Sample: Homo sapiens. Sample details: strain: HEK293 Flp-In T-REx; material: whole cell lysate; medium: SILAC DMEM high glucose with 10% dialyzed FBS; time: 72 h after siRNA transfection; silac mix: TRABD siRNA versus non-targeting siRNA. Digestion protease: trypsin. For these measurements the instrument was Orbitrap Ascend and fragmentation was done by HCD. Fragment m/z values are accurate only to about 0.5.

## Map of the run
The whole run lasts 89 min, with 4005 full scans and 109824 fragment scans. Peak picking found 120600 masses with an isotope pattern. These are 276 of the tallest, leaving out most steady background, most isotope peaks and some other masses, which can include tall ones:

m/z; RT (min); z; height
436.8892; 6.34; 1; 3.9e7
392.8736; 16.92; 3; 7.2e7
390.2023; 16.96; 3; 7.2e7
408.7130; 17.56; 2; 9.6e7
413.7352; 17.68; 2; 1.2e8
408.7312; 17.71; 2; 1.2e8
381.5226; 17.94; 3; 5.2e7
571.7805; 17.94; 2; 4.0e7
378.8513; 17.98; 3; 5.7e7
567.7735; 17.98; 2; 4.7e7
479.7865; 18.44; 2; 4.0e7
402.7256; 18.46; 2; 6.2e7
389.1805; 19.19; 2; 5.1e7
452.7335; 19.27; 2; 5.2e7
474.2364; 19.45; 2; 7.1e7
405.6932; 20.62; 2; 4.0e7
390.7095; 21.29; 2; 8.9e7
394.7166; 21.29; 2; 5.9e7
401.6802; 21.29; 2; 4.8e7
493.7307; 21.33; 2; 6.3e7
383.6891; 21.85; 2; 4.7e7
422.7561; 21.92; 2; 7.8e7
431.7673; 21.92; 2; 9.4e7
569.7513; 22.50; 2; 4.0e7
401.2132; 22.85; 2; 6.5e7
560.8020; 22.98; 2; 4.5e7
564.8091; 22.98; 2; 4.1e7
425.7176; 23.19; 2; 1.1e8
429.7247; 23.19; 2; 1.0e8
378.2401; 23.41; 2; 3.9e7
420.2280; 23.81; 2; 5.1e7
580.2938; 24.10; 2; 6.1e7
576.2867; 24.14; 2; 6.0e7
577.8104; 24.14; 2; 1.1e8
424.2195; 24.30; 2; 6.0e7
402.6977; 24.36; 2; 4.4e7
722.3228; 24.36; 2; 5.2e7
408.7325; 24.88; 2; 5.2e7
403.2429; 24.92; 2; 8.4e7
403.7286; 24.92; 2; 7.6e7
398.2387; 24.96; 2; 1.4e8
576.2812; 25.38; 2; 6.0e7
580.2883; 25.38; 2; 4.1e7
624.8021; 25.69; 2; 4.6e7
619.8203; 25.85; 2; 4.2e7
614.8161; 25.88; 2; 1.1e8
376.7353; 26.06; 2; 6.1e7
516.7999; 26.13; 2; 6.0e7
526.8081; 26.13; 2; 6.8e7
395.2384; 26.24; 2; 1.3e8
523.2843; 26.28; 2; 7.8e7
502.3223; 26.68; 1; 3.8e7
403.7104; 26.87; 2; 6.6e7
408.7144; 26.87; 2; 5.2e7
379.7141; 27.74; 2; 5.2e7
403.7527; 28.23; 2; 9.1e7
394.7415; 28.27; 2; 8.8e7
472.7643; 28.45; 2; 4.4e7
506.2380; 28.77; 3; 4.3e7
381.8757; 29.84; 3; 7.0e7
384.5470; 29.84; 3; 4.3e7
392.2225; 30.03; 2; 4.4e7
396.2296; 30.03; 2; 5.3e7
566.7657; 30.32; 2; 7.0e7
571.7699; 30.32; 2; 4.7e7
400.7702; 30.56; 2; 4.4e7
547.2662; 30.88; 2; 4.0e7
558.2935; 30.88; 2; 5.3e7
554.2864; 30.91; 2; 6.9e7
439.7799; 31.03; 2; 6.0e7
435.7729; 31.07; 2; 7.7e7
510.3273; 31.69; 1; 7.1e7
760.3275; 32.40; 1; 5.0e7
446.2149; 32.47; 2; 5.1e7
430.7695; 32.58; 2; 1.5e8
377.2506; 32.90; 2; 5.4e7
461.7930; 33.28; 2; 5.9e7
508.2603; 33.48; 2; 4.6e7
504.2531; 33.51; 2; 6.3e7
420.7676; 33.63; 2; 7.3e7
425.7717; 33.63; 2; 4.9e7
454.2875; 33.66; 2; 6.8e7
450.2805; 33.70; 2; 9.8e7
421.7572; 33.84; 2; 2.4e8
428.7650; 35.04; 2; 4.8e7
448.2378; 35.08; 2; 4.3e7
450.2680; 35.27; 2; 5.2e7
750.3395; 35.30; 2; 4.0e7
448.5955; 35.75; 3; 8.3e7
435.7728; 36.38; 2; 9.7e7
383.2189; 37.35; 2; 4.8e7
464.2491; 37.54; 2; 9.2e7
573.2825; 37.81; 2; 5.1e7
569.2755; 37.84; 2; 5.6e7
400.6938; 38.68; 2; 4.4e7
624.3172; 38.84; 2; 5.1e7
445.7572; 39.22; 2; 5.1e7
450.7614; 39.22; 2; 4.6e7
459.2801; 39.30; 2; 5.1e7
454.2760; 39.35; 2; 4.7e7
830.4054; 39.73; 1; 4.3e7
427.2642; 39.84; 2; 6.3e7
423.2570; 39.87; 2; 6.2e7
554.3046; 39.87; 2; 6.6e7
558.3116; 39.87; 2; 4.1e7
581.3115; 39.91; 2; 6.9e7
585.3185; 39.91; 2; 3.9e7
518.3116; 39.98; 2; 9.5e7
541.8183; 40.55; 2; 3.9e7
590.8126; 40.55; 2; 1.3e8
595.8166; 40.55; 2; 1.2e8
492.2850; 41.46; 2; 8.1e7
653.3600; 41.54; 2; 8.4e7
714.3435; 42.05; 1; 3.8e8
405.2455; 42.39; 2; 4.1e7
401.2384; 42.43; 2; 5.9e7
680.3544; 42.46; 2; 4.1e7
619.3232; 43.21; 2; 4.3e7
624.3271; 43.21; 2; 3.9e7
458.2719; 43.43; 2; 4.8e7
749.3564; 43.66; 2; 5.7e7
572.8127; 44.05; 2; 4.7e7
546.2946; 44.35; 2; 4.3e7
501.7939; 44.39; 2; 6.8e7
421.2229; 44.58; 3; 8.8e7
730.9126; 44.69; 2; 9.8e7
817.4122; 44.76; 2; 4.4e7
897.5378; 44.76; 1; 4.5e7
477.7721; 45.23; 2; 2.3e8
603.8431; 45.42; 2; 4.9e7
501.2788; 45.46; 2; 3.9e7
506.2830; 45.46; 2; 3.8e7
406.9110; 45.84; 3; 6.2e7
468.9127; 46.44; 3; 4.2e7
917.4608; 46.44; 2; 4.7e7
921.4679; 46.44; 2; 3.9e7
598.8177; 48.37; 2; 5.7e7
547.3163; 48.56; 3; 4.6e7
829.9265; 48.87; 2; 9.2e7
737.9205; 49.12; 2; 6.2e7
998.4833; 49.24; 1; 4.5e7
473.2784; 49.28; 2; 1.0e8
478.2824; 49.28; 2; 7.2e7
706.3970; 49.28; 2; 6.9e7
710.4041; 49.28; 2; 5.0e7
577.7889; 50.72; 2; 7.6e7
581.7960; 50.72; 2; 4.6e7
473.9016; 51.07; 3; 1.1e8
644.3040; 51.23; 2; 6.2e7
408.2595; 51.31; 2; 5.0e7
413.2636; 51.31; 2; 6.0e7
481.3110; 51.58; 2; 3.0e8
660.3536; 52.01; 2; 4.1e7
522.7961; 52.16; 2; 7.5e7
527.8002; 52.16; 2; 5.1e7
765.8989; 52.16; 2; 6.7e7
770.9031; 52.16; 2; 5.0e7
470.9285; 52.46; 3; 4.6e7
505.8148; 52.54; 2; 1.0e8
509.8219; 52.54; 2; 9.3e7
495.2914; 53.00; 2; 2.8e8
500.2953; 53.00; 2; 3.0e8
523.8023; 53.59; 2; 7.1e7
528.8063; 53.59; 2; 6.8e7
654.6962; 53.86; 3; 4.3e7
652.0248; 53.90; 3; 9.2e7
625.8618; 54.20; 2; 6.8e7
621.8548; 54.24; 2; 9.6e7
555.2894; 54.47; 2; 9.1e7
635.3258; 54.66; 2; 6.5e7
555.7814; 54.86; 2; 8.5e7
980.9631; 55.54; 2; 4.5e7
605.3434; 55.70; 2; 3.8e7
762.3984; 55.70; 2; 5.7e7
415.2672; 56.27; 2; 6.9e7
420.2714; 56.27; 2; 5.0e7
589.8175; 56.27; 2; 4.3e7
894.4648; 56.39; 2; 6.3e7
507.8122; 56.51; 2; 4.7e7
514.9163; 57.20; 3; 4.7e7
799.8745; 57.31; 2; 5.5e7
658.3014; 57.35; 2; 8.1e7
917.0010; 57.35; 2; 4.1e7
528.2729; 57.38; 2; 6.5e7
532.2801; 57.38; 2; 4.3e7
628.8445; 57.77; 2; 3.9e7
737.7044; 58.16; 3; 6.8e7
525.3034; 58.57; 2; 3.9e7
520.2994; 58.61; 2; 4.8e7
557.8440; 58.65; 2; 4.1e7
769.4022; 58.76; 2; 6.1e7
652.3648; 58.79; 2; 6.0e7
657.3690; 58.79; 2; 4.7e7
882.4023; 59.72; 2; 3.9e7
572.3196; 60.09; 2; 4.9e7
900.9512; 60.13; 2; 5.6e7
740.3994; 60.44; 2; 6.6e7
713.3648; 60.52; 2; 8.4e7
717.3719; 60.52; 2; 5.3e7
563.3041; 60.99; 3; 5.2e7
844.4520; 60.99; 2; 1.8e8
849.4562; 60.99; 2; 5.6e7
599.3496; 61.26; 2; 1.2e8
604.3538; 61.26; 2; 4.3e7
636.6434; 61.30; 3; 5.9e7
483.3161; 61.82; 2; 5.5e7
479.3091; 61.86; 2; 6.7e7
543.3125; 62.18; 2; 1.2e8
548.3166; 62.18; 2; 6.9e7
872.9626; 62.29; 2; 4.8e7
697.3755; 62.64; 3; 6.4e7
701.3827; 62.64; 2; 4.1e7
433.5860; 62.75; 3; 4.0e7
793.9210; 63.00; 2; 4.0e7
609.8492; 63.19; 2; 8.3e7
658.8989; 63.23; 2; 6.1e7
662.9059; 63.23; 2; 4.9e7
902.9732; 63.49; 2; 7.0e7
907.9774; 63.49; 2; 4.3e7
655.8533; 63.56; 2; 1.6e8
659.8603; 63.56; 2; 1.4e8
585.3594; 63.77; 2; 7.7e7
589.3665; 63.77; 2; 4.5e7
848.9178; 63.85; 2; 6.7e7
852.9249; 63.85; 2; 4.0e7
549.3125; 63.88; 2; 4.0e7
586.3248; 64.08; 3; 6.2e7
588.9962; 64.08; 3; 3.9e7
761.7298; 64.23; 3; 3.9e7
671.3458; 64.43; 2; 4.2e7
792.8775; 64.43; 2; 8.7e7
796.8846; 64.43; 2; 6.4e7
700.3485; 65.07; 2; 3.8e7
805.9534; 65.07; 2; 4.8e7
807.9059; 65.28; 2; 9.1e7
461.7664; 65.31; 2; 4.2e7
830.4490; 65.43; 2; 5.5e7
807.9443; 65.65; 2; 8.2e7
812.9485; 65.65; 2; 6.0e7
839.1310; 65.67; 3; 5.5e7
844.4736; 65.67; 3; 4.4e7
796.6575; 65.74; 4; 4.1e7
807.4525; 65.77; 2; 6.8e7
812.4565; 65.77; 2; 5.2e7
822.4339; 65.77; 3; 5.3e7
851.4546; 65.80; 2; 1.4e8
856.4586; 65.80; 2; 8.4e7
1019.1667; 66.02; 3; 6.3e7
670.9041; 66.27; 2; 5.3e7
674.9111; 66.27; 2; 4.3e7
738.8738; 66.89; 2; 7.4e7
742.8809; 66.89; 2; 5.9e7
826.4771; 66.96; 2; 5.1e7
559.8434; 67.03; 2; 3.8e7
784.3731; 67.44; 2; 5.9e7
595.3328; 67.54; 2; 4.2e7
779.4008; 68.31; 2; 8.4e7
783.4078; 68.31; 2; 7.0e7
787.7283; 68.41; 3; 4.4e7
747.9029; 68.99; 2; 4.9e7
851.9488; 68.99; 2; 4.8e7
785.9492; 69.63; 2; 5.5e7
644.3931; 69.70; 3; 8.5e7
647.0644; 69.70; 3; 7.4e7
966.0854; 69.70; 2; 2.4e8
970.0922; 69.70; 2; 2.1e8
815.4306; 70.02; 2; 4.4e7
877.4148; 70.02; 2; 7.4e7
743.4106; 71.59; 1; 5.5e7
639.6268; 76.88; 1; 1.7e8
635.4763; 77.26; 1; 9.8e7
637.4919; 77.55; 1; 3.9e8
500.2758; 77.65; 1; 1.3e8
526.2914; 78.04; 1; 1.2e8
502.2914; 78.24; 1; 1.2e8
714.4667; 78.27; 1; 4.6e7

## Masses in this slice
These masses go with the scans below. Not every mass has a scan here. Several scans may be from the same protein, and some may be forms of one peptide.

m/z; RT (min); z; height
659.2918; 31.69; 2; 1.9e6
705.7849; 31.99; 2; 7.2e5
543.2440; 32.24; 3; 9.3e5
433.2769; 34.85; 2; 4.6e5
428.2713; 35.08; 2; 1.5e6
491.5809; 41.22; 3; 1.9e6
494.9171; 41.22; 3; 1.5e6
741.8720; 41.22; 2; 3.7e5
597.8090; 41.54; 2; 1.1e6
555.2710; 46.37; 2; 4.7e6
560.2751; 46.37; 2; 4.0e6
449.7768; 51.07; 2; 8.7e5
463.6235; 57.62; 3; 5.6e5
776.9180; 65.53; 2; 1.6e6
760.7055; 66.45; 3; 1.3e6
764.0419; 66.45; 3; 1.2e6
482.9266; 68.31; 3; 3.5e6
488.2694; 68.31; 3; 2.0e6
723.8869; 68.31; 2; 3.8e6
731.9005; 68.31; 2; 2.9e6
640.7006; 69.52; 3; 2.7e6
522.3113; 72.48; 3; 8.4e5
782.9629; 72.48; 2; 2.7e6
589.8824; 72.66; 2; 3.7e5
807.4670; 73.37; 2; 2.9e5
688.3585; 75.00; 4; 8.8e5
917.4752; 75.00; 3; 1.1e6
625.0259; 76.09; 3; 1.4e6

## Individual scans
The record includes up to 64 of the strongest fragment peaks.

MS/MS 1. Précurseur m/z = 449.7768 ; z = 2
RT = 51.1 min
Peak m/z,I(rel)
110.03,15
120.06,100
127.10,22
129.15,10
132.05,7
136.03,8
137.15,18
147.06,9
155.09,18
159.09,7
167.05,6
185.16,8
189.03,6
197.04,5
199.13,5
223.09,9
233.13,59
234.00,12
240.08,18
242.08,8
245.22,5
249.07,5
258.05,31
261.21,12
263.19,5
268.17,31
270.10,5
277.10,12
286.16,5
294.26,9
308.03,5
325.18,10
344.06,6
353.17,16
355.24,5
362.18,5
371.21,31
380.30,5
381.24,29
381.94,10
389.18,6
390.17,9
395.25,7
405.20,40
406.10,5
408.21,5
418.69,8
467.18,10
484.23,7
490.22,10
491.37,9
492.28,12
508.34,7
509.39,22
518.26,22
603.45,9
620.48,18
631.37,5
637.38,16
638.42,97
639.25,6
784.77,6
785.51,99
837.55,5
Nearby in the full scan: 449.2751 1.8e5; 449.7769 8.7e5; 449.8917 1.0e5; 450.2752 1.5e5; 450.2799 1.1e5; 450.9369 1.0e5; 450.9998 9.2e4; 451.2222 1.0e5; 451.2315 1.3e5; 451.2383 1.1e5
Fragment ions: {"155.09": "y1 +K(+8)", "268.17": "y2 +L", "381.24": "y3 +I", "509.39": "y4 +Q", "638.42": "y5 +E", "785.51": "y6 +F", "261.21": "b2 +LF", "390.17": "b3 +E", "518.26": "b4 +Q", "631.37": "b5 +I", "137.15": "y1-H2O", "233.13": "a2", "362.18": "a3", "120.06": "F immonium", "639.25": "y5 isotope"}
Proposed sequence: LFEQILK(+8) (confidence 0.99)
Source protein: Calcium/calmodulin-dependent protein kinase type 1 (CAMK1, Q14012) (or a close relative)

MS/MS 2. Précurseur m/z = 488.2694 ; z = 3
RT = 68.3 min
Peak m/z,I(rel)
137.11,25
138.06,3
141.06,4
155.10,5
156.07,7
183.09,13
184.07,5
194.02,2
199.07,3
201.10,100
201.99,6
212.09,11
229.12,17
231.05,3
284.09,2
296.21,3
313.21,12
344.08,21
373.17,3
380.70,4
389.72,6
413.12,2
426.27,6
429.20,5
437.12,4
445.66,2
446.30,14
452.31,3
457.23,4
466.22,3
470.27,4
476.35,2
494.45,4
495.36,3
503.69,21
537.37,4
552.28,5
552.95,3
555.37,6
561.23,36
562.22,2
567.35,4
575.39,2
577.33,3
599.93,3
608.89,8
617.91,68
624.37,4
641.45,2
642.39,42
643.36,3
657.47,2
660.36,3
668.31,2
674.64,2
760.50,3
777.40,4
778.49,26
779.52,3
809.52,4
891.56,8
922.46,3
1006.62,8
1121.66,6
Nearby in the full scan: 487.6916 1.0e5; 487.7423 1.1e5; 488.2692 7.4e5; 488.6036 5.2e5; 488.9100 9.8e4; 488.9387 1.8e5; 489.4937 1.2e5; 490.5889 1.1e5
Fragment ions: {"155.10": "y1 +K(+8)", "212.09": "y2 +G", "313.21": "y3 +T", "426.27": "y4 +L", "555.37": "y5 +E", "642.39": "y6 +S", "778.49": "y7 +K(+8)", "389.72": "y7^2+", "891.56": "y8 +L", "1006.62": "y9 +D", "503.69": "y9^2+", "1121.66": "y10 +D", "561.23": "y10^2+", "617.91": "y11^2+ +L", "674.64": "y12^2+ +L", "229.12": "b2 +DL", "457.23": "b4 +LD", "137.11": "y1-H2O", "296.21": "y3-NH3", "537.37": "y5-H2O", "624.37": "y6-H2O", "760.50": "y7-H2O", "608.89": "y11-H2O^2+", "201.10": "a2", "429.20": "a4", "643.36": "y6 isotope", "779.52": "y7 isotope"}
Proposed sequence: DLLDDLK(+8)SELTGK(+8) (confidence 0.99)
Source protein: Annexin A5 (ANXA5, P08758)

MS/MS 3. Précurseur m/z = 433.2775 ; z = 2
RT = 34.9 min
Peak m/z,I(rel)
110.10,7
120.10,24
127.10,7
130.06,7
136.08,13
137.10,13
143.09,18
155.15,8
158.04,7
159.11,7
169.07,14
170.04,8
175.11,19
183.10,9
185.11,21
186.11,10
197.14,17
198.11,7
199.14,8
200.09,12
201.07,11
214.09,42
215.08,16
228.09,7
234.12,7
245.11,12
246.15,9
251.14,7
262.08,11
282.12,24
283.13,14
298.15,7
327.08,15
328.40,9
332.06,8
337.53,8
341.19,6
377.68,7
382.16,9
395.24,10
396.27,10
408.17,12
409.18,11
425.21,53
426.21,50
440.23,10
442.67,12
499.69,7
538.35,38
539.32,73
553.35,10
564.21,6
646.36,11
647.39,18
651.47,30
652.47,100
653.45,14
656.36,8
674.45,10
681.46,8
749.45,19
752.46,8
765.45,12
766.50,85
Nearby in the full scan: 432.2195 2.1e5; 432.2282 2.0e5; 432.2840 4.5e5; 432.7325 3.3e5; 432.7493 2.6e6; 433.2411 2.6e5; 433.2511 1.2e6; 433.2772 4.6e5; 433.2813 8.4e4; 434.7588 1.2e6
Fragment ions: {"327.08": "y3 +AAR(+10)", "440.23": "y4 +L", "553.35": "y5 +I", "341.19": "y6^2+ +Q", "752.46": "y7 +A", "539.32": "b5", "408.17": "b4-H2O", "185.11": "y1 or b2", "425.21": "prec-NH3^2+"}
Proposed sequence: LAQILAAR(+10) (confidence 0.98)
Source protein: Deubiquitinase OTUD6B (OTUD6B, Q8N6M0)

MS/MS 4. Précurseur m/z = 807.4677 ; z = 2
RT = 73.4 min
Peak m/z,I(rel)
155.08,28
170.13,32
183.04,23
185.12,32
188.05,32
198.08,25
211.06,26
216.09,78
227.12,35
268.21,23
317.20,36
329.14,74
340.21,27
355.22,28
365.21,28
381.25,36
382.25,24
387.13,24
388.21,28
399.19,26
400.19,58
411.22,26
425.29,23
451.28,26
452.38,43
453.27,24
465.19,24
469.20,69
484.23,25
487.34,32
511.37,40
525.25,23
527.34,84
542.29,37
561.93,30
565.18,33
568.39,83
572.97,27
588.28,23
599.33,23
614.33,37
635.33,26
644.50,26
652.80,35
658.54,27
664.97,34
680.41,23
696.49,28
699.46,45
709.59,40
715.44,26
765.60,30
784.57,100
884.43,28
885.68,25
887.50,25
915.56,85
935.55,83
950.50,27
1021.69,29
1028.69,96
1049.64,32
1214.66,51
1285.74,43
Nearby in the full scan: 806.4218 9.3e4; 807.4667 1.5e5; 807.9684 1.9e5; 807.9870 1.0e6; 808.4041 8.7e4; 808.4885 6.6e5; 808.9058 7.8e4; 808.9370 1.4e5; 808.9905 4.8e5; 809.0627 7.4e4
Fragment ions: {"317.20": "y3 +LGK", "527.34": "y5 +PI", "614.33": "y6 +S", "784.57": "y8 +GL", "915.56": "y9 +M", "1028.69": "y10 +I", "1214.66": "y12 +SV", "1285.74": "y13 +A", "216.09": "b2 +(cam)-SA", "329.14": "b3 +L", "400.19": "b4 +A", "487.34": "b5 +S", "699.46": "b7 +VI", "887.50": "b9 +MG", "198.08": "b2-H2O", "469.20": "b5-H2O", "188.05": "a2"}
Proposed sequence: (cam)-SALASVIMGLSPILGK (confidence 0.70)
Source protein: Serine/threonine-protein phosphatase 2A 65 kDa regulatory subunit A alpha isoform (PPP2R1A, P30153), if the peptide is right

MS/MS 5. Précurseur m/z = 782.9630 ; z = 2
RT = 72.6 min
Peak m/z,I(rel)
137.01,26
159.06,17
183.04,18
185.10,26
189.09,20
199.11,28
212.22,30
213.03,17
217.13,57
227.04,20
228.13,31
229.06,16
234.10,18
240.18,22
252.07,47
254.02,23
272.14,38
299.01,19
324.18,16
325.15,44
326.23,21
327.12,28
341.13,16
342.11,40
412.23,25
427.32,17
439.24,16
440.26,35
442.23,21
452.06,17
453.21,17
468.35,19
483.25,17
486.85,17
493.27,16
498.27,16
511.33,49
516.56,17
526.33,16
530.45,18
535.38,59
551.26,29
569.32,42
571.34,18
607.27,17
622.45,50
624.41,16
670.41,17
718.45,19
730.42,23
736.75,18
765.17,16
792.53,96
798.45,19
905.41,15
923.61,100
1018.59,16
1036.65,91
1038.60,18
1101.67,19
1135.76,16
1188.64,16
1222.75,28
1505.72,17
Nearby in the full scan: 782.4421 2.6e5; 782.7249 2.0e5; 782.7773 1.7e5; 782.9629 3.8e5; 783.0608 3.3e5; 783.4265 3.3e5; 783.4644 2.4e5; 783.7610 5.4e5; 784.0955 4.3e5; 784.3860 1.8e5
Fragment ions: {"212.22": "y2 +GK(+8)", "325.15": "y3 +L", "535.38": "y5 +PI", "622.45": "y6 +S", "792.53": "y8 +GL", "923.61": "y9 +M", "1036.65": "y10 +I", "1135.76": "y11 +V", "159.06": "b2 +SA", "272.14": "b3 +L", "718.45": "y7-NH3", "1018.59": "y10-H2O", "412.23": "b5-H2O", "511.33": "b6-H2O", "624.41": "b7-H2O", "1222.75": "y12 or b13-H2O"}
Proposed sequence: SALASVIMGLSPILGK(+8) (confidence 0.99)
Source protein: Serine/threonine-protein phosphatase 2A 65 kDa regulatory subunit A alpha isoform (PPP2R1A, P30153)

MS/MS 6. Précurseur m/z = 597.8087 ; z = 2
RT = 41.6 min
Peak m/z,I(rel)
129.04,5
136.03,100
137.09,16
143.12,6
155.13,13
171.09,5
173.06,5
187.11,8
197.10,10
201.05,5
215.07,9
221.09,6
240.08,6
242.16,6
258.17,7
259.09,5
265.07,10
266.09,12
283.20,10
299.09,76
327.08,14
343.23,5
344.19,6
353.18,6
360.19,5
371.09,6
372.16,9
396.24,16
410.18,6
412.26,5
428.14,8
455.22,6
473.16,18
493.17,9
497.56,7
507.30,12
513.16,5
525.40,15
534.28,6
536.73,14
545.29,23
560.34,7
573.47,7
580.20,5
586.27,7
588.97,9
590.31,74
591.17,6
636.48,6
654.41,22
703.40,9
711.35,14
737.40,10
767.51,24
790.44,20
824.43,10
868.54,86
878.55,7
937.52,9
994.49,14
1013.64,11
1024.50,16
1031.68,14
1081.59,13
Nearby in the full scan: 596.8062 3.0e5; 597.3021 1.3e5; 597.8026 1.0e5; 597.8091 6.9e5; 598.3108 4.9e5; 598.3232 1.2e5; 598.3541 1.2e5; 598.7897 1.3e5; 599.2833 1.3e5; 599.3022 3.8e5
Fragment ions: {"155.13": "y1 +K(+8)", "283.20": "y2 +Q", "396.24": "y3 +I", "525.40": "y4 +E", "654.41": "y5 +E", "767.51": "y6 +L", "868.54": "y7 +T", "1031.68": "y8 +Y", "327.08": "b2 +YY", "428.14": "b3 +T", "636.48": "y5-H2O", "1013.64": "y8-H2O", "410.18": "b3-H2O", "299.09": "a2", "507.30": "y4-H2O or y8-H2O^2+", "588.97": "prec-H2O^2+"}
Proposed sequence: YYTLEEIQK(+8) (confidence 0.99)
Source protein: Cytochrome b5 (CYB5A, P00167)

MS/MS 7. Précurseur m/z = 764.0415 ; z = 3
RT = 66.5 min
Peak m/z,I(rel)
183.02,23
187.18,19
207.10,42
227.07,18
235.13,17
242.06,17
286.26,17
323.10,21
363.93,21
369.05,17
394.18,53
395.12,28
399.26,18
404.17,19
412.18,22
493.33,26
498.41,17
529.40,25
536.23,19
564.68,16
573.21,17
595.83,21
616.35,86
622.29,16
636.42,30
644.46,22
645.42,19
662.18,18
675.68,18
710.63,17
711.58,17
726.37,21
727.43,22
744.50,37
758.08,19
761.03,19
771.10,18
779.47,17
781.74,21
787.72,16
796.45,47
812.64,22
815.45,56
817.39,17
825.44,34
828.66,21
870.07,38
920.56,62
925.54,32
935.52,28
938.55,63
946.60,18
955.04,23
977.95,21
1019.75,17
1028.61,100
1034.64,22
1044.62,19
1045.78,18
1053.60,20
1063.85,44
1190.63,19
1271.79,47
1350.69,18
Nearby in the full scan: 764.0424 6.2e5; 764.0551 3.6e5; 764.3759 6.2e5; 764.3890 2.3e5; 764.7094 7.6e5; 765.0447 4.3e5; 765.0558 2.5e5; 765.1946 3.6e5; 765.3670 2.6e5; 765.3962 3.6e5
Fragment ions: {"812.64": "y7", "925.54": "y8 +L", "1190.63": "y10 +HQ", "595.83": "y10^2+", "1350.69": "y11 +C(cam)", "761.03": "y13^2+ +GL", "796.45": "y14^2+ +A", "870.07": "y15^2+ +F", "920.56": "y16^2+ +T", "977.95": "y17^2+ +D", "1028.61": "y18^2+ +T", "1063.85": "y19^2+ +A", "235.13": "b2 +YA", "1044.62": "b19-H2O^2+", "207.10": "a2", "1053.60": "y9 or b19^2+", "758.08": "prec-H2O^3+"}
Proposed sequence: YATDTFAGLC(cam)HQLTNALVER(+10) (confidence 0.99)
Source protein: COP9 signalosome complex subunit 3 (COPS3, Q9UNS2)

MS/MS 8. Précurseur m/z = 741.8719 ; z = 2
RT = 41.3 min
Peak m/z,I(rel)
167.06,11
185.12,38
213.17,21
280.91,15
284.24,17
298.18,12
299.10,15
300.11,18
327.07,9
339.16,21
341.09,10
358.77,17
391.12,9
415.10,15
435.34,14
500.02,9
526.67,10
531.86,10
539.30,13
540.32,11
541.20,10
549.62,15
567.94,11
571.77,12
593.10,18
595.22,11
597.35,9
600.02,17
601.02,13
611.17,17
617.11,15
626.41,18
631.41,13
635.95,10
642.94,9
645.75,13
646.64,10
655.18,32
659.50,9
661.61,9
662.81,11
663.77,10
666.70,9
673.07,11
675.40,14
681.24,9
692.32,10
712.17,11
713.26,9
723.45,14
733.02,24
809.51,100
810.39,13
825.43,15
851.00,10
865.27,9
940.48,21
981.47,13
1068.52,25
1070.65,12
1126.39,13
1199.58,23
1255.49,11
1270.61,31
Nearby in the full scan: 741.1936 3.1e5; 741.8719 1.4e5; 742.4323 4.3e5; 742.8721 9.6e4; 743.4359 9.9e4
Fragment ions: {"185.12": "y1 +R(+10)", "435.34": "y3 +LH", "809.51": "y6 +PNY", "981.47": "y8 +GD", "1068.52": "y9 +S", "1199.58": "y10 +M", "1270.61": "y11 +A", "635.95": "y11^2+", "692.32": "y12^2+ +L", "213.17": "b2 +VL", "284.24": "b3 +A", "167.06": "y1-H2O", "733.02": "prec-H2O^2+", "810.39": "y6 isotope"}
Proposed sequence: VLAMSGDPNYLHR(+10) (confidence 0.98)
Source protein: Serine/threonine-protein phosphatase 2A 65 kDa regulatory subunit A alpha isoform (PPP2R1A, P30153)

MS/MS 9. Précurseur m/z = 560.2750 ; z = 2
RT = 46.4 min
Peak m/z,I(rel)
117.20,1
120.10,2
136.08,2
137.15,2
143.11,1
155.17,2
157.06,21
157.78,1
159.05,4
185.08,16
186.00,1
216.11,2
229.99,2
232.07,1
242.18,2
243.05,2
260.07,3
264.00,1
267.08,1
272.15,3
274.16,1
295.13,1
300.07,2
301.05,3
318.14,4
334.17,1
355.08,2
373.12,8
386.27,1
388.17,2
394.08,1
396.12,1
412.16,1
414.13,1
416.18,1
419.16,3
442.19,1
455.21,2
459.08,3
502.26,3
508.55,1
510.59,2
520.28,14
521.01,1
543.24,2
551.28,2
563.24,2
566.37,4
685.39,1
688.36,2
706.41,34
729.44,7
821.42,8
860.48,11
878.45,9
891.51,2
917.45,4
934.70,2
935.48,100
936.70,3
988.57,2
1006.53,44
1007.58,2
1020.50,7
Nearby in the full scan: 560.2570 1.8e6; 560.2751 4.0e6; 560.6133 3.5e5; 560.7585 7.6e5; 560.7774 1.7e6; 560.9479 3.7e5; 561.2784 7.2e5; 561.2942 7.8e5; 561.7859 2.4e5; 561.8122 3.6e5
Fragment ions: {"272.15": "y2 +SR(+10)", "373.12": "y3 +T", "520.28": "y4 +F", "706.41": "y5 +W", "821.42": "y6 +D", "878.45": "y7 +G", "935.48": "y8 +G", "1006.53": "y9 +A", "502.26": "y4-H2O", "688.36": "y5-H2O", "860.48": "y7-H2O", "988.57": "y9-H2O", "729.44": "b7-H2O", "157.06": "a2", "185.08": "y1 or b2", "551.28": "prec-H2O^2+", "159.05": "W immonium", "1007.58": "y9 isotope"}
Proposed sequence: LAGGDWFTSR(+10) (confidence 0.99)
Source protein: Serine/threonine-protein phosphatase 2A 65 kDa regulatory subunit A alpha isoform (PPP2R1A, P30153)

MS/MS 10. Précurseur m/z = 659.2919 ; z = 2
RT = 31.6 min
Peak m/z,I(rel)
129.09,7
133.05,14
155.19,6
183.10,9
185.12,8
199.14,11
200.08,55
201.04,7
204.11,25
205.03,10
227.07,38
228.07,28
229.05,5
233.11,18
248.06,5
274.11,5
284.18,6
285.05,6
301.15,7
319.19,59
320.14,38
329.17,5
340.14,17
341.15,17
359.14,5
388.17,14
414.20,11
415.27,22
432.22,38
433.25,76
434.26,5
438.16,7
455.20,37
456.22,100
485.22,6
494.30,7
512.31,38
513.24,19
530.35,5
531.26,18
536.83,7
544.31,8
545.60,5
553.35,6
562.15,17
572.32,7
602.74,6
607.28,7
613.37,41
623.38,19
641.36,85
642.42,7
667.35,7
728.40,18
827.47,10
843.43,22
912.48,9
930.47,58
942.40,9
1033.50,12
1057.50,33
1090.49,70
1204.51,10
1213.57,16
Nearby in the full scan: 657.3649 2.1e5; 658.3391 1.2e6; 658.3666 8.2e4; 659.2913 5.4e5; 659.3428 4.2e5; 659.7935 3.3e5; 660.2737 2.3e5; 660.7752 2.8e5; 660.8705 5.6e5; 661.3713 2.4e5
Fragment ions: {"185.12": "y1 +R(+10)", "284.18": "y2 +V", "415.27": "y3 +M", "512.31": "y4 +P", "613.37": "y5 +T", "728.40": "y6 +D", "843.43": "y7 +D", "930.47": "y8 +S", "1090.49": "y9 +C(cam)", "388.17": "b3 +NLC(cam)", "494.30": "y4-H2O", "912.48": "y8-H2O", "536.83": "y9-H2O^2+", "572.32": "b5-H2O", "200.08": "a2"}
Proposed sequence: NLC(cam)SDDTPMVR(+10) (confidence 0.99)
Source protein: Serine/threonine-protein phosphatase 2A 65 kDa regulatory subunit A alpha isoform (PPP2R1A, P30153)

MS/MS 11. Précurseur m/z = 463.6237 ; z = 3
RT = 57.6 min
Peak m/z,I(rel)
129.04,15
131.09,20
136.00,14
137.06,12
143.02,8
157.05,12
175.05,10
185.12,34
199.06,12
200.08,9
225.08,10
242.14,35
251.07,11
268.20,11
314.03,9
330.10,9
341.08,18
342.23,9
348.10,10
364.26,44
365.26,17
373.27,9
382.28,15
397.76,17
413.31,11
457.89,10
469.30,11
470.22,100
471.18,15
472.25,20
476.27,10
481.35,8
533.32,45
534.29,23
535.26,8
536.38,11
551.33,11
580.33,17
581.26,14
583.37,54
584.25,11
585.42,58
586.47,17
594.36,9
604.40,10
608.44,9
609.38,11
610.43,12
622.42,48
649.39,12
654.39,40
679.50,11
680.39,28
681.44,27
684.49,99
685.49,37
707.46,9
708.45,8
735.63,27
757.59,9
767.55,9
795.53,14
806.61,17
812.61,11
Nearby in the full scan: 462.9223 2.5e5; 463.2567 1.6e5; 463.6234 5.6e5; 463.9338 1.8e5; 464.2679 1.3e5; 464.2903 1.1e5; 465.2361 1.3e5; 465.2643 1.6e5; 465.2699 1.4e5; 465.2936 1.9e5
Fragment ions: {"185.12": "y1 +R(+10)", "413.31": "y3 +VE", "470.22": "y4 +G", "583.37": "y5 +L", "654.39": "y6 +A", "767.55": "y7 +L", "476.27": "y9^2+ +IA", "551.33": "b5", "622.42": "b6 +A", "806.61": "b8 +LA", "604.40": "b6-H2O", "471.18": "y4 isotope", "584.25": "y5 isotope"}
Proposed sequence: K(+8)LSTIALALGVER(+10) (confidence 0.99)
Source protein: Serine/threonine-protein phosphatase 2A 65 kDa regulatory subunit A alpha isoform (PPP2R1A, P30153) (or a close relative)

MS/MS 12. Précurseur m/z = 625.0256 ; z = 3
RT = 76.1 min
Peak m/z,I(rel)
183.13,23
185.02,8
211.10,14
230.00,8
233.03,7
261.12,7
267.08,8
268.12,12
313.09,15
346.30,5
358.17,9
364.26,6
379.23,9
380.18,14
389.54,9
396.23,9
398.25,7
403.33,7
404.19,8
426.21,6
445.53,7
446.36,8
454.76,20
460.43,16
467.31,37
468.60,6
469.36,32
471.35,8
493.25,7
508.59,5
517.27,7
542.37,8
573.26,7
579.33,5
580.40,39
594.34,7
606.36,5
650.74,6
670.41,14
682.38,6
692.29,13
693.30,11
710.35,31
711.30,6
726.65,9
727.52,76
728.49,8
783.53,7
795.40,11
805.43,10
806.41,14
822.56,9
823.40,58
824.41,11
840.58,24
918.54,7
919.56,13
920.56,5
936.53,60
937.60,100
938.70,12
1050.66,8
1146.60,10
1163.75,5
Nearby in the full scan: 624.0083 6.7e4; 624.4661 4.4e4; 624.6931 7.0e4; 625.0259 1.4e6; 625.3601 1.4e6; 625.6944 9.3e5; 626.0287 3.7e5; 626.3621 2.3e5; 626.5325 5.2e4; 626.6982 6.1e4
Fragment ions: {"268.12": "y2 +LK(+8)", "396.23": "y3 +Q", "467.31": "y4 +A", "580.40": "y5 +L", "727.52": "y6 +F", "364.26": "y6^2+", "840.58": "y7 +L", "937.60": "y8 +P", "469.36": "y8^2+", "1050.66": "y9 +L", "1163.75": "y10 +L", "230.00": "b2 +DN", "573.26": "b5 +TIE", "710.35": "b6 +H", "823.40": "b7 +L", "936.53": "b8 +L", "1146.60": "b10 +PL", "379.23": "y3-NH3", "313.09": "b3-H2O", "426.21": "b4-H2O", "692.29": "b6-H2O", "805.43": "b7-H2O", "806.41": "b7-NH3", "918.54": "b8-H2O", "795.40": "a7", "822.56": "y14^2+ or y7-H2O", "711.30": "b6 isotope", "728.49": "y6 isotope", "824.41": "b7 isotope", "938.70": "y8 isotope"}
Proposed sequence: DNTIEHLLPLFLAQLK(+8) (confidence 0.99)
Source protein: Serine/threonine-protein phosphatase 2A 65 kDa regulatory subunit A alpha isoform (PPP2R1A, P30153)

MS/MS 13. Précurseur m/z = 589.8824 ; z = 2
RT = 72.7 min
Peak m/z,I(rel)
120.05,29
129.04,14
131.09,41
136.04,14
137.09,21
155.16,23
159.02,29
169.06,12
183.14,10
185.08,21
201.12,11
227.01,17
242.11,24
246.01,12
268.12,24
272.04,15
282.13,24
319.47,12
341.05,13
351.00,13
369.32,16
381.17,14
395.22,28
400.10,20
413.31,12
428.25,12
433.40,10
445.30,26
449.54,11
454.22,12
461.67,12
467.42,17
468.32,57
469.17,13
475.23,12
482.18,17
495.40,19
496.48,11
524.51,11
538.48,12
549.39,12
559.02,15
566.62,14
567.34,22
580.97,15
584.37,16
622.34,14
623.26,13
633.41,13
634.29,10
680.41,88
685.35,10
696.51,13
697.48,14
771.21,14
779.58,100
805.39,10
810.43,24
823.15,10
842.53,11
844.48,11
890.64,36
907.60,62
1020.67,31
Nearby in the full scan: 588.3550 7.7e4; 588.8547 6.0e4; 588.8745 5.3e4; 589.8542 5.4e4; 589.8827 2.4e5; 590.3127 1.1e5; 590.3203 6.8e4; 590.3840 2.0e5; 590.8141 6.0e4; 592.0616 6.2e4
Fragment ions: {"155.16": "y1 +K(+8)", "268.12": "y2 +L", "381.17": "y3 +I", "468.32": "y4 +S", "567.34": "y5 +V", "680.41": "y6 +L", "779.58": "y7 +V", "907.60": "y8 +Q", "454.22": "y8^2+", "1020.67": "y9 +L", "159.02": "b2 +SA", "272.04": "b3 +L", "400.10": "b4 +Q", "137.09": "y1-H2O", "549.39": "y5-H2O", "482.18": "b5-NH3", "131.09": "a2", "584.37": "a6", "580.97": "prec-H2O^2+", "469.17": "y4 isotope"}
Proposed sequence: SALQVLVSILK(+8) (confidence 0.99)
Source protein: Condensin-2 complex subunit D3 (NCAPD3, P42695)

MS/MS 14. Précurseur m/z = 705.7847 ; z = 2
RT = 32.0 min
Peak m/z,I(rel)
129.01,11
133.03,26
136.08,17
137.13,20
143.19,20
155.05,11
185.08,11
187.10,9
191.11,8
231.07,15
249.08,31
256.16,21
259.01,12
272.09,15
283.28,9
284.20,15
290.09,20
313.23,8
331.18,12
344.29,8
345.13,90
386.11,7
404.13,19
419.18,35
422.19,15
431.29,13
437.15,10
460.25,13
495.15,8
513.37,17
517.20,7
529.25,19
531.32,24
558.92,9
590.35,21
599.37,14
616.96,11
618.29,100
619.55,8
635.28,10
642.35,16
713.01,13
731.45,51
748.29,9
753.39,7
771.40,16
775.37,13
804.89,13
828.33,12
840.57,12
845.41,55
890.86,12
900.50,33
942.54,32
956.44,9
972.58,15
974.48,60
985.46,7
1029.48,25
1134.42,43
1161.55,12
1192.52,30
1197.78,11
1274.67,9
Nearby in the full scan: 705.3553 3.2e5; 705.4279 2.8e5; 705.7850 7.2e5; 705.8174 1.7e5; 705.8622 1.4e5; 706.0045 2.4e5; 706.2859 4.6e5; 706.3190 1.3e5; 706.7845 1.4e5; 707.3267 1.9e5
Fragment ions: {"185.08": "y1 +R(+10)", "345.13": "y2 +C(cam)", "460.25": "y3 +D", "531.32": "y4 +A", "618.29": "y5 +S", "731.45": "y6 +L", "845.41": "y7 +N", "974.48": "y8 +E", "1134.42": "y9 +C(cam)", "437.15": "b3 +EFC(cam)", "828.33": "y7-NH3", "956.44": "y8-H2O", "259.01": "b2-H2O", "419.18": "b3-H2O", "775.37": "b6-H2O", "249.08": "a2"}
Proposed sequence: EFC(cam)ENLSADC(cam)R(+10) (confidence 0.99)
Source protein: Serine/threonine-protein phosphatase 2A 65 kDa regulatory subunit A alpha isoform (PPP2R1A, P30153)

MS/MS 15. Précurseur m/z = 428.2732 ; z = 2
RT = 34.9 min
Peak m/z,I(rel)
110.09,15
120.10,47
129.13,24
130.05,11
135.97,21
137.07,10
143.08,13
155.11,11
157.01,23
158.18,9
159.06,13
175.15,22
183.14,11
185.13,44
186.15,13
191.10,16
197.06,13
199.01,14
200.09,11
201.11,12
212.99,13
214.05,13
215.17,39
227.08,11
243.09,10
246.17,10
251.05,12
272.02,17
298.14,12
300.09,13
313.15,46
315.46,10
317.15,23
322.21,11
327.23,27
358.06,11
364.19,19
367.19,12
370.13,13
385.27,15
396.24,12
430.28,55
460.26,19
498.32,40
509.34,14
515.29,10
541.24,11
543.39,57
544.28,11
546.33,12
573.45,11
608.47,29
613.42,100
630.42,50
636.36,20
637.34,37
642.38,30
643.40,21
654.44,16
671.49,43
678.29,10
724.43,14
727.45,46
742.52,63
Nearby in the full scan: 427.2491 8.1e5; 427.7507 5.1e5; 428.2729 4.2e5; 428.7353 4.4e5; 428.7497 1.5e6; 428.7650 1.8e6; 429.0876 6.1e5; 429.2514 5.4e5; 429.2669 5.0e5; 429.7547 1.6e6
Compared with scan 3, this peptide measures about 10.01 Da lighter. Moved by the same mass: that scan's y3 to 317.15, y4 to 430.28, y5 to 543.39, y7 to 742.52.
Fragment ions: {"175.15": "y1 +R", "246.17": "y2 +A", "317.15": "y3 +A", "430.28": "y4 +L", "543.39": "y5 +I", "671.49": "y6 +Q", "742.52": "y7 +A", "185.13": "b2 +LA", "313.15": "b3 +Q", "654.44": "y6-NH3", "544.28": "y5 isotope"}
Proposed sequence: LAQILAAR (confidence 0.99)
Source protein: Deubiquitinase OTUD6B (OTUD6B, Q8N6M0)

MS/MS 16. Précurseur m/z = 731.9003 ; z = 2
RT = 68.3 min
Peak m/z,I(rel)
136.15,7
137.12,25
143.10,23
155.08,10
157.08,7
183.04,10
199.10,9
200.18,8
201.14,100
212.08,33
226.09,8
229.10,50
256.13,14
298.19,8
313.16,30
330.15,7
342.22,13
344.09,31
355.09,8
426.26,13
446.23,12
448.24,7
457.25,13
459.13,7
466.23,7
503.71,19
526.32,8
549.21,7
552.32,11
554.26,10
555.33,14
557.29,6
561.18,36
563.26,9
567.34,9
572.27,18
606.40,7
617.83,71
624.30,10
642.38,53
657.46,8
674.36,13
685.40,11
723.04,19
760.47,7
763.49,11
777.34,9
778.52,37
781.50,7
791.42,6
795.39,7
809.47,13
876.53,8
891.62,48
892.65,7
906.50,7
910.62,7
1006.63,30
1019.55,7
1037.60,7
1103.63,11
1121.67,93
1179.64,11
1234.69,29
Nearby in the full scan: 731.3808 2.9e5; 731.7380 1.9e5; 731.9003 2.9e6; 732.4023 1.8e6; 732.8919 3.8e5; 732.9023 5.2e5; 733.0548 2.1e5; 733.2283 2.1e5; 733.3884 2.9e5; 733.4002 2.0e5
The same neutral mass as scan 2, in a different charge state and at about the same time. Recurring here: scan 2's y7, y8, y9, y9^2+, y10, y10^2+, y11^2+ and y12^2+.
Fragment ions: {"155.08": "y1 +K(+8)", "212.08": "y2 +G", "313.16": "y3 +T", "426.26": "y4 +L", "555.33": "y5 +E", "642.38": "y6 +S", "778.52": "y7 +K(+8)", "891.62": "y8 +L", "1006.63": "y9 +D", "503.71": "y9^2+", "1121.67": "y10 +D", "561.18": "y10^2+", "1234.69": "y11 +L", "617.83": "y11^2+", "674.36": "y12^2+ +L", "229.10": "b2 +DL", "342.22": "b3 +L", "457.25": "b4 +D", "572.27": "b5 +D", "685.40": "b6 +L", "1037.60": "b9 +K(+8)SE", "137.12": "y1-H2O", "624.30": "y6-H2O", "760.47": "y7-H2O", "1103.63": "y10-H2O", "552.32": "y10-H2O^2+", "554.26": "b5-H2O", "1019.55": "b9-H2O", "201.14": "a2", "723.04": "prec-H2O^2+", "892.65": "y8 isotope"}
Proposed sequence: DLLDDLK(+8)SELTGK(+8) (confidence 0.99)
Source protein: Annexin A5 (ANXA5, P08758)

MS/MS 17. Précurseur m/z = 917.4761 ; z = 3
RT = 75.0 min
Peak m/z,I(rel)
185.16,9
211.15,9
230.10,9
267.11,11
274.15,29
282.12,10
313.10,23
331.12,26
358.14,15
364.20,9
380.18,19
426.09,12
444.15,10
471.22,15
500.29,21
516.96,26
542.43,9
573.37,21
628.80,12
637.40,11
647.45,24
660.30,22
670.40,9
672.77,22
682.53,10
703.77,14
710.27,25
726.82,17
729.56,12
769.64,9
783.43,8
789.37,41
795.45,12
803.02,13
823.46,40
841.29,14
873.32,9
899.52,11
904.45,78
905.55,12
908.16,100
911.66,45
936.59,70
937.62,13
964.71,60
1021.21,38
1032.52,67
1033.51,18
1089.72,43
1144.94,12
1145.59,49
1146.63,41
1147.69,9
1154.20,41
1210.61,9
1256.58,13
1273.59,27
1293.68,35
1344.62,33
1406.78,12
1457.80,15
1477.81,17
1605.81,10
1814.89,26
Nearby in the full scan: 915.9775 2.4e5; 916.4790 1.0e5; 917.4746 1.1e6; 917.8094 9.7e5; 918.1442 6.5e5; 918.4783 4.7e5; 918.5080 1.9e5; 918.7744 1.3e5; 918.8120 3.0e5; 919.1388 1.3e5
Against scan 12, the neutral mass is about 877.35 Da heavier. Shared peaks include that scan's b2, b6, b7 and b8. Moved by the same mass, divided by the ion's charge: that scan's y2 to 1145.59 (y9 here), y3 to 1273.59 (y10 here), y4 to 1344.62 (y11 here), y5 to 1457.80 (y12 here), y6^2+ to 803.02 (y13^2+ here).
Fragment ions: {"274.15": "y2 +VR", "500.29": "y4 +PE", "660.30": "y5 +C(cam)", "789.37": "y6 +E", "904.45": "y7 +D", "1032.52": "y8 +K", "516.96": "y8^2+", "1145.59": "y9 +L", "1273.59": "y10 +Q", "1344.62": "y11 +A", "672.77": "y11^2+", "1457.80": "y12 +L", "729.56": "y12^2+", "803.02": "y13^2+ +F", "1814.89": "y15 +PL", "908.16": "y15^2+", "964.71": "y16^2+ +L", "1021.21": "y17^2+ +L", "1089.72": "y18^2+ +H", "726.82": "y18^3+", "1154.20": "y19^2+ +E", "1210.61": "y20^2+ +I", "841.29": "y21^3+ +T", "230.10": "b2 +DN", "331.12": "b3 +T", "444.15": "b4 +I", "710.27": "b6 +EH", "823.46": "b7 +L", "936.59": "b8 +L", "1293.68": "b11 +PLF", "647.45": "b11^2+", "1406.78": "b12 +L", "703.77": "b12^2+", "1477.81": "b13 +A", "1605.81": "b14 +Q", "783.43": "b20^3+", "1256.58": "y10-NH3", "313.10": "b3-H2O", "637.40": "y10^2+ or y16-H2O^3+", "911.66": "prec-H2O^3+", "905.55": "y7 isotope", "937.62": "b8 isotope"}
Proposed sequence: DNTIEHLLPLFLAQLKDEC(cam)PEVR (confidence 0.99)
Source protein: Serine/threonine-protein phosphatase 2A 65 kDa regulatory subunit A alpha isoform (PPP2R1A, P30153)

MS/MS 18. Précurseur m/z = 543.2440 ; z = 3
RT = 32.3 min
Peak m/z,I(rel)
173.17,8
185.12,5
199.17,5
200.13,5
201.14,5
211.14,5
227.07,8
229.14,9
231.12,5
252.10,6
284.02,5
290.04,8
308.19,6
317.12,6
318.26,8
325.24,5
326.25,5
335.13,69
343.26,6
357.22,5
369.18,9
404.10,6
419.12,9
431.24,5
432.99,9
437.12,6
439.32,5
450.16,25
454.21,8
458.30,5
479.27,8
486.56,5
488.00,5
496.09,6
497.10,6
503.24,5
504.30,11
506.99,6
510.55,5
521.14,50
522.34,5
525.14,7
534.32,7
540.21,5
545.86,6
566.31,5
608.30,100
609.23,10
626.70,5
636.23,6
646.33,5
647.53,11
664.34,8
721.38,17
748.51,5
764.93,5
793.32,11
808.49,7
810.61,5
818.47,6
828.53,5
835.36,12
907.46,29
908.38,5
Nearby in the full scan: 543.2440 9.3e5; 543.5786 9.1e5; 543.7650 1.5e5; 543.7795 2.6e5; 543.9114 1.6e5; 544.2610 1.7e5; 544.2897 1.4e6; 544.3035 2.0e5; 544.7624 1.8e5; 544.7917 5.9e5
Fragment ions: {"335.13": "y2 +C(cam)R", "450.16": "y3 +D", "521.14": "y4 +A", "608.30": "y5 +S", "721.38": "y6 +L", "835.36": "y7 +N", "764.93": "y12^2+", "357.22": "b3 +VKE", "504.30": "b4 +F", "664.34": "b5 +C(cam)", "793.32": "b6 +E", "907.46": "b7 +N", "454.21": "b7^2+", "647.53": "b11^2+", "317.12": "y2-H2O", "503.24": "y4-H2O", "211.14": "b2-NH3", "646.33": "b5-H2O", "200.13": "a2", "609.23": "y5 isotope", "908.38": "b7 isotope"}
Proposed sequence: VKEFC(cam)ENLSADC(cam)R (confidence 0.99)
Source protein: Serine/threonine-protein phosphatase 2A 65 kDa regulatory subunit A alpha isoform (PPP2R1A, P30153)

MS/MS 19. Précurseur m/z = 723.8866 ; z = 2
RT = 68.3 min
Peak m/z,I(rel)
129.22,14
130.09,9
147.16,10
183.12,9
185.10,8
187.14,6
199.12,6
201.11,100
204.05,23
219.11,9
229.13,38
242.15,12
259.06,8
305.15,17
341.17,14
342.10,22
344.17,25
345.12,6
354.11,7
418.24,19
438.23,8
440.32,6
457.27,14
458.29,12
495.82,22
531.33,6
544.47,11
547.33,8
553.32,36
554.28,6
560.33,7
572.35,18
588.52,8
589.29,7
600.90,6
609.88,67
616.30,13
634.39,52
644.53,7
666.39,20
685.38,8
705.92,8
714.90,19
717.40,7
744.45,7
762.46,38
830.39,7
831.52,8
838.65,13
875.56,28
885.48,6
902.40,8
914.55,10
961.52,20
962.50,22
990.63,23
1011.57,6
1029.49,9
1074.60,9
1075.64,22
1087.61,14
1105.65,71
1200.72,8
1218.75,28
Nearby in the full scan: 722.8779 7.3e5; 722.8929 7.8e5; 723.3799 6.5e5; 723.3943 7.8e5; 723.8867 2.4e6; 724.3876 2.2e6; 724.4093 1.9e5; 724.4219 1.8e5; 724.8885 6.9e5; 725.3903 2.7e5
Compared with scan 16, the neutral mass is about 16.03 Da lighter. Shared peaks include that scan's b2, b3, b4, b5 and b6. Shifted by that mass, divided by the ion's charge: that scan's y7 to 762.46, y8 to 875.56, y9 to 990.63, y9^2+ to 495.82, y10 to 1105.65.
Fragment ions: {"147.16": "y1 +K", "204.05": "y2 +G", "305.15": "y3 +T", "418.24": "y4 +L", "547.33": "y5 +E", "634.39": "y6 +S", "762.46": "y7 +K", "875.56": "y8 +L", "438.23": "y8^2+", "990.63": "y9 +D", "495.82": "y9^2+", "1105.65": "y10 +D", "553.32": "y10^2+", "1218.75": "y11 +L", "609.88": "y11^2+", "666.39": "y12^2+ +L", "229.13": "b2 +DL", "342.10": "b3 +L", "457.27": "b4 +D", "572.35": "b5 +D", "685.38": "b6 +L", "1029.49": "b9 +KSE", "129.22": "y1-H2O", "187.14": "y2-NH3", "616.30": "y6-H2O", "744.45": "y7-H2O", "1087.61": "y10-H2O", "1200.72": "y11-H2O", "600.90": "y11-H2O^2+", "440.32": "b4-NH3", "1011.57": "b9-H2O", "201.11": "a2", "544.47": "y10-H2O^2+ or a5", "714.90": "prec-H2O^2+"}
Proposed sequence: DLLDDLKSELTGK (confidence 0.99)
Source protein: Annexin A5 (ANXA5, P08758)

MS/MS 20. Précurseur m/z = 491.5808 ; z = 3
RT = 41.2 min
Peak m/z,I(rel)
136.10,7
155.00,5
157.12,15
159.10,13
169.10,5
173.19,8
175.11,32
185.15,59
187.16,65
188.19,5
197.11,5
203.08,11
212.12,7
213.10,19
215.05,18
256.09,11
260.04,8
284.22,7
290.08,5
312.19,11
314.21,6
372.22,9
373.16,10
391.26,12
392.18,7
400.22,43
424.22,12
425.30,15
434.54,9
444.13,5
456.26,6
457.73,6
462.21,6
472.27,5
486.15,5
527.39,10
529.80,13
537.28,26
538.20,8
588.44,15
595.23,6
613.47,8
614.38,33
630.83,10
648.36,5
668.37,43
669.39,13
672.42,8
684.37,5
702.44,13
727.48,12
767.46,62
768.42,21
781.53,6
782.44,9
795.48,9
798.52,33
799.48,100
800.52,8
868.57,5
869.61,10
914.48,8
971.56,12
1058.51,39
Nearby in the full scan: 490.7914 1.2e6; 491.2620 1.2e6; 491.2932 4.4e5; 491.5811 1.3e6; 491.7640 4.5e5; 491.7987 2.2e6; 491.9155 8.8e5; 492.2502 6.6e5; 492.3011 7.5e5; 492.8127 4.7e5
Compared with scan 8, this peptide measures about 10.01 Da lighter. The peaks in common include that scan's b2 and b3. Moved by the same mass: that scan's y1 to 175.11, y3 to 425.30, y6 to 799.48, y8 to 971.56, y9 to 1058.51.
Fragment ions: {"175.11": "y1 +R", "312.19": "y2 +H", "425.30": "y3 +L", "588.44": "y4 +Y", "702.44": "y5 +N", "799.48": "y6 +P", "400.22": "y6^2+", "914.48": "y7 +D", "457.73": "y7^2+", "971.56": "y8 +G", "1058.51": "y9 +S", "529.80": "y9^2+", "595.23": "y10^2+ +M", "630.83": "y11^2+ +A", "213.10": "b2 +VL", "284.22": "b3 +A", "684.37": "y5-H2O", "782.44": "y6-NH3", "185.15": "a2", "136.10": "Y immonium", "800.52": "y6 isotope"}
Proposed sequence: VLAMSGDPNYLHR (confidence 0.99)
Source protein: Serine/threonine-protein phosphatase 2A 65 kDa regulatory subunit A alpha isoform (PPP2R1A, P30153)

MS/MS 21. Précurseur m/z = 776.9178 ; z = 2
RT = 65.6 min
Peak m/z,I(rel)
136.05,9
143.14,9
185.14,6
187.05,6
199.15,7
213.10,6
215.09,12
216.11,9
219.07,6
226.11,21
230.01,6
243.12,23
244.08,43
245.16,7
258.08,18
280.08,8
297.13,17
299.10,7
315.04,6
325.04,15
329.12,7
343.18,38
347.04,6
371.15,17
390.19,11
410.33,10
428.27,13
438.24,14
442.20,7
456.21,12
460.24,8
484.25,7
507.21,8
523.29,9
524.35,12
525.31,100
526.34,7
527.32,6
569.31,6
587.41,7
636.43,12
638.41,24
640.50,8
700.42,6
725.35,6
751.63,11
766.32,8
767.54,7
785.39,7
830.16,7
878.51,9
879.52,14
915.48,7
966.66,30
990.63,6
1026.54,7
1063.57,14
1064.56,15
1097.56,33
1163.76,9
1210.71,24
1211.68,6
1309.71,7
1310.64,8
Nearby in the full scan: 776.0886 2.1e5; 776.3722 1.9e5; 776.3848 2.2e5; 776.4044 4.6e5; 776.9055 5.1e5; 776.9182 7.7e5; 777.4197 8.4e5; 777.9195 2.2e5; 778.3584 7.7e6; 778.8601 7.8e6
Fragment ions: {"428.27": "y3 +C(cam)IK(+8)", "525.31": "y4 +P", "638.41": "y5 +L", "751.63": "y6 +I", "879.52": "y7 +Q", "966.66": "y8 +S", "1097.56": "y9 +M", "1210.71": "y10 +I", "1309.71": "y11 +V", "244.08": "b2 +EN", "343.18": "b3 +V", "456.21": "b4 +I", "587.41": "b5 +M", "915.48": "b8 +SQI", "410.33": "y3-H2O", "507.21": "y4-H2O", "226.11": "b2-H2O", "325.04": "b3-H2O", "438.24": "b4-H2O", "569.31": "b5-H2O", "785.39": "b7-NH3", "315.04": "a3", "526.34": "y4 isotope", "1211.68": "y10 isotope"}
Proposed sequence: ENVIMSQILPC(cam)IK(+8) (confidence 0.98)
Source protein: Serine/threonine-protein phosphatase 2A 65 kDa regulatory subunit A alpha isoform (PPP2R1A, P30153)

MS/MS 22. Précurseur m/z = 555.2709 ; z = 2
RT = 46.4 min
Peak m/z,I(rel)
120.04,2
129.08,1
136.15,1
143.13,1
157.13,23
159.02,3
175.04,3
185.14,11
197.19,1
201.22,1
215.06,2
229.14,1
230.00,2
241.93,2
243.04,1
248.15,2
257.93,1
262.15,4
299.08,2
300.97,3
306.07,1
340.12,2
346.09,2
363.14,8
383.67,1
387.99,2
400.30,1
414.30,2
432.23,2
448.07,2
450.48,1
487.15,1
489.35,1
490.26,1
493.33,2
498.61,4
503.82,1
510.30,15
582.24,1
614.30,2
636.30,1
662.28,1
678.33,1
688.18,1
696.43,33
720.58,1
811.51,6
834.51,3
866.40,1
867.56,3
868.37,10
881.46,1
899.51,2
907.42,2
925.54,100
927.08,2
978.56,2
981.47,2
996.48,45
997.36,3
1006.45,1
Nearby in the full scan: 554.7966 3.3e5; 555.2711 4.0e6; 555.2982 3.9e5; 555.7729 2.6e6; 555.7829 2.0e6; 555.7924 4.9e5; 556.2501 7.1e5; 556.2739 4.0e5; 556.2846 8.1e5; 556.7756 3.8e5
Relative to scan 9, the neutral mass is about 10.01 Da lighter. Shifted by that mass: that scan's y2 to 262.15, y3 to 363.14, y4 to 510.30, y5 to 696.43, y6 to 811.51.
Fragment ions: {"175.04": "y1 +R", "262.15": "y2 +S", "363.14": "y3 +T", "510.30": "y4 +F", "696.43": "y5 +W", "811.51": "y6 +D", "868.37": "y7 +G", "925.54": "y8 +G", "996.48": "y9 +A", "498.61": "y9^2+", "185.14": "b2 +LA", "414.30": "b5 +GGD", "978.56": "y9-H2O", "157.13": "a2 or y1-H2O", "120.04": "F immonium", "159.02": "W immonium", "997.36": "y9 isotope"}
Proposed sequence: LAGGDWFTSR (confidence 0.99)
Source protein: Serine/threonine-protein phosphatase 2A 65 kDa regulatory subunit A alpha isoform (PPP2R1A, P30153)

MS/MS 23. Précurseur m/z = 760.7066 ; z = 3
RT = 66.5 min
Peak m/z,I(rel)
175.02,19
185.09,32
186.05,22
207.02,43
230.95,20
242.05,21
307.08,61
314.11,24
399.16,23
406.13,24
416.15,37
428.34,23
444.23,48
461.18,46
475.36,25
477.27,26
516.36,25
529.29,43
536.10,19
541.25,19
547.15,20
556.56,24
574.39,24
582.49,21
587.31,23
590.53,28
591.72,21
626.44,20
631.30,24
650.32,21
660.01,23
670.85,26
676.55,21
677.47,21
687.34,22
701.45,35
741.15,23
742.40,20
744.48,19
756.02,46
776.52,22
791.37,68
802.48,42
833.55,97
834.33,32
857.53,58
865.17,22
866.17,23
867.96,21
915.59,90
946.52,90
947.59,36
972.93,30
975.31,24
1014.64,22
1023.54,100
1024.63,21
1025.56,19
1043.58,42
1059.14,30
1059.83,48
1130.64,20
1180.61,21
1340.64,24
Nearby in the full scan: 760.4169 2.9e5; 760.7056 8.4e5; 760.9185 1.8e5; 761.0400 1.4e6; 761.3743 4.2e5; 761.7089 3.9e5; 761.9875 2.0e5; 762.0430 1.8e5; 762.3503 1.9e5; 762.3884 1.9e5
Against scan 7, the neutral mass is about 10.00 Da lighter. Moved by the same mass, divided by the ion's charge: that scan's y7 to 802.48, y8 to 915.59, y10 to 1180.61, y11 to 1340.64, y13^2+ to 756.02.
Fragment ions: {"175.02": "y1 +R", "516.36": "y4 +LVE", "587.31": "y5 +A", "701.45": "y6 +N", "802.48": "y7 +T", "915.59": "y8 +L", "1043.58": "y9 +Q", "1180.61": "y10 +H", "1340.64": "y11 +C(cam)", "670.85": "y11^2+", "756.02": "y13^2+ +GL", "791.37": "y14^2+ +A", "865.17": "y15^2+ +F", "972.93": "y17^2+ +DT", "1023.54": "y18^2+ +T", "1059.14": "y19^2+ +A", "1014.64": "y18-H2O^2+", "207.02": "a2", "742.40": "a7"}
Proposed sequence: YATDTFAGLC(cam)HQLTNALVER (confidence 0.99)
Source protein: COP9 signalosome complex subunit 3 (COPS3, Q9UNS2)

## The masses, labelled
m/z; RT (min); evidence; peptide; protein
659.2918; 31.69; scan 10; NLC(cam)SDDTPMVR(+10); PPP2R1A
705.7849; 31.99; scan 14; EFC(cam)ENLSADC(cam)R(+10); PPP2R1A
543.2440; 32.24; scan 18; VKEFC(cam)ENLSADC(cam)R; PPP2R1A
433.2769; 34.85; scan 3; LAQILAAR(+10); OTUD6B
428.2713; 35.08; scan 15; LAQILAAR; OTUD6B
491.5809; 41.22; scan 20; VLAMSGDPNYLHR; PPP2R1A
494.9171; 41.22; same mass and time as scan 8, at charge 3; VLAMSGDPNYLHR(+10); PPP2R1A
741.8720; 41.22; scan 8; VLAMSGDPNYLHR(+10); PPP2R1A
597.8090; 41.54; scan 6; YYTLEEIQK(+8); CYB5A
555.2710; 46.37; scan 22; LAGGDWFTSR; PPP2R1A
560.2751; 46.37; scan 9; LAGGDWFTSR(+10); PPP2R1A
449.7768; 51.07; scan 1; LFEQILK(+8); CAMK1 (or a close relative)
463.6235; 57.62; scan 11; K(+8)LSTIALALGVER(+10); PPP2R1A (or a close relative)
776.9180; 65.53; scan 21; ENVIMSQILPC(cam)IK(+8); PPP2R1A
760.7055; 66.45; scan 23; YATDTFAGLC(cam)HQLTNALVER; COPS3
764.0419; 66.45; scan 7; YATDTFAGLC(cam)HQLTNALVER(+10); COPS3
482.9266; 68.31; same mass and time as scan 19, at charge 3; DLLDDLKSELTGK; ANXA5
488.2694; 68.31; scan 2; DLLDDLK(+8)SELTGK(+8); ANXA5
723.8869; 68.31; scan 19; DLLDDLKSELTGK; ANXA5
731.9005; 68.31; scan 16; DLLDDLK(+8)SELTGK(+8); ANXA5
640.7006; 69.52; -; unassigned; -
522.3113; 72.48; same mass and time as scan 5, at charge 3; SALASVIMGLSPILGK(+8); PPP2R1A
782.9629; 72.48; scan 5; SALASVIMGLSPILGK(+8); PPP2R1A
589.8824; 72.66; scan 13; SALQVLVSILK(+8); NCAPD3
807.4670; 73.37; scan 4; (cam)-SALASVIMGLSPILGK (uncertain); PPP2R1A, if the peptide is right
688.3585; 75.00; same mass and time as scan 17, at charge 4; DNTIEHLLPLFLAQLKDEC(cam)PEVR; PPP2R1A
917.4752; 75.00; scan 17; DNTIEHLLPLFLAQLKDEC(cam)PEVR; PPP2R1A
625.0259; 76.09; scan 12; DNTIEHLLPLFLAQLK(+8); PPP2R1A

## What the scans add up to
- Scans 5, 8, 9, 10, 11, 12, 14, 17, 18, 20, 21 and 22: 10 peptides of Serine/threonine-protein phosphatase 2A 65 kDa regulatory subunit A alpha isoform (PPP2R1A, P30153). These scans cover residues 34-46, 135-144, 172-182, 306-331, 343-381 and 486-498 of its 589 residues. 1 of the peptides could also come from a close relative. Scan 4 may belong here too.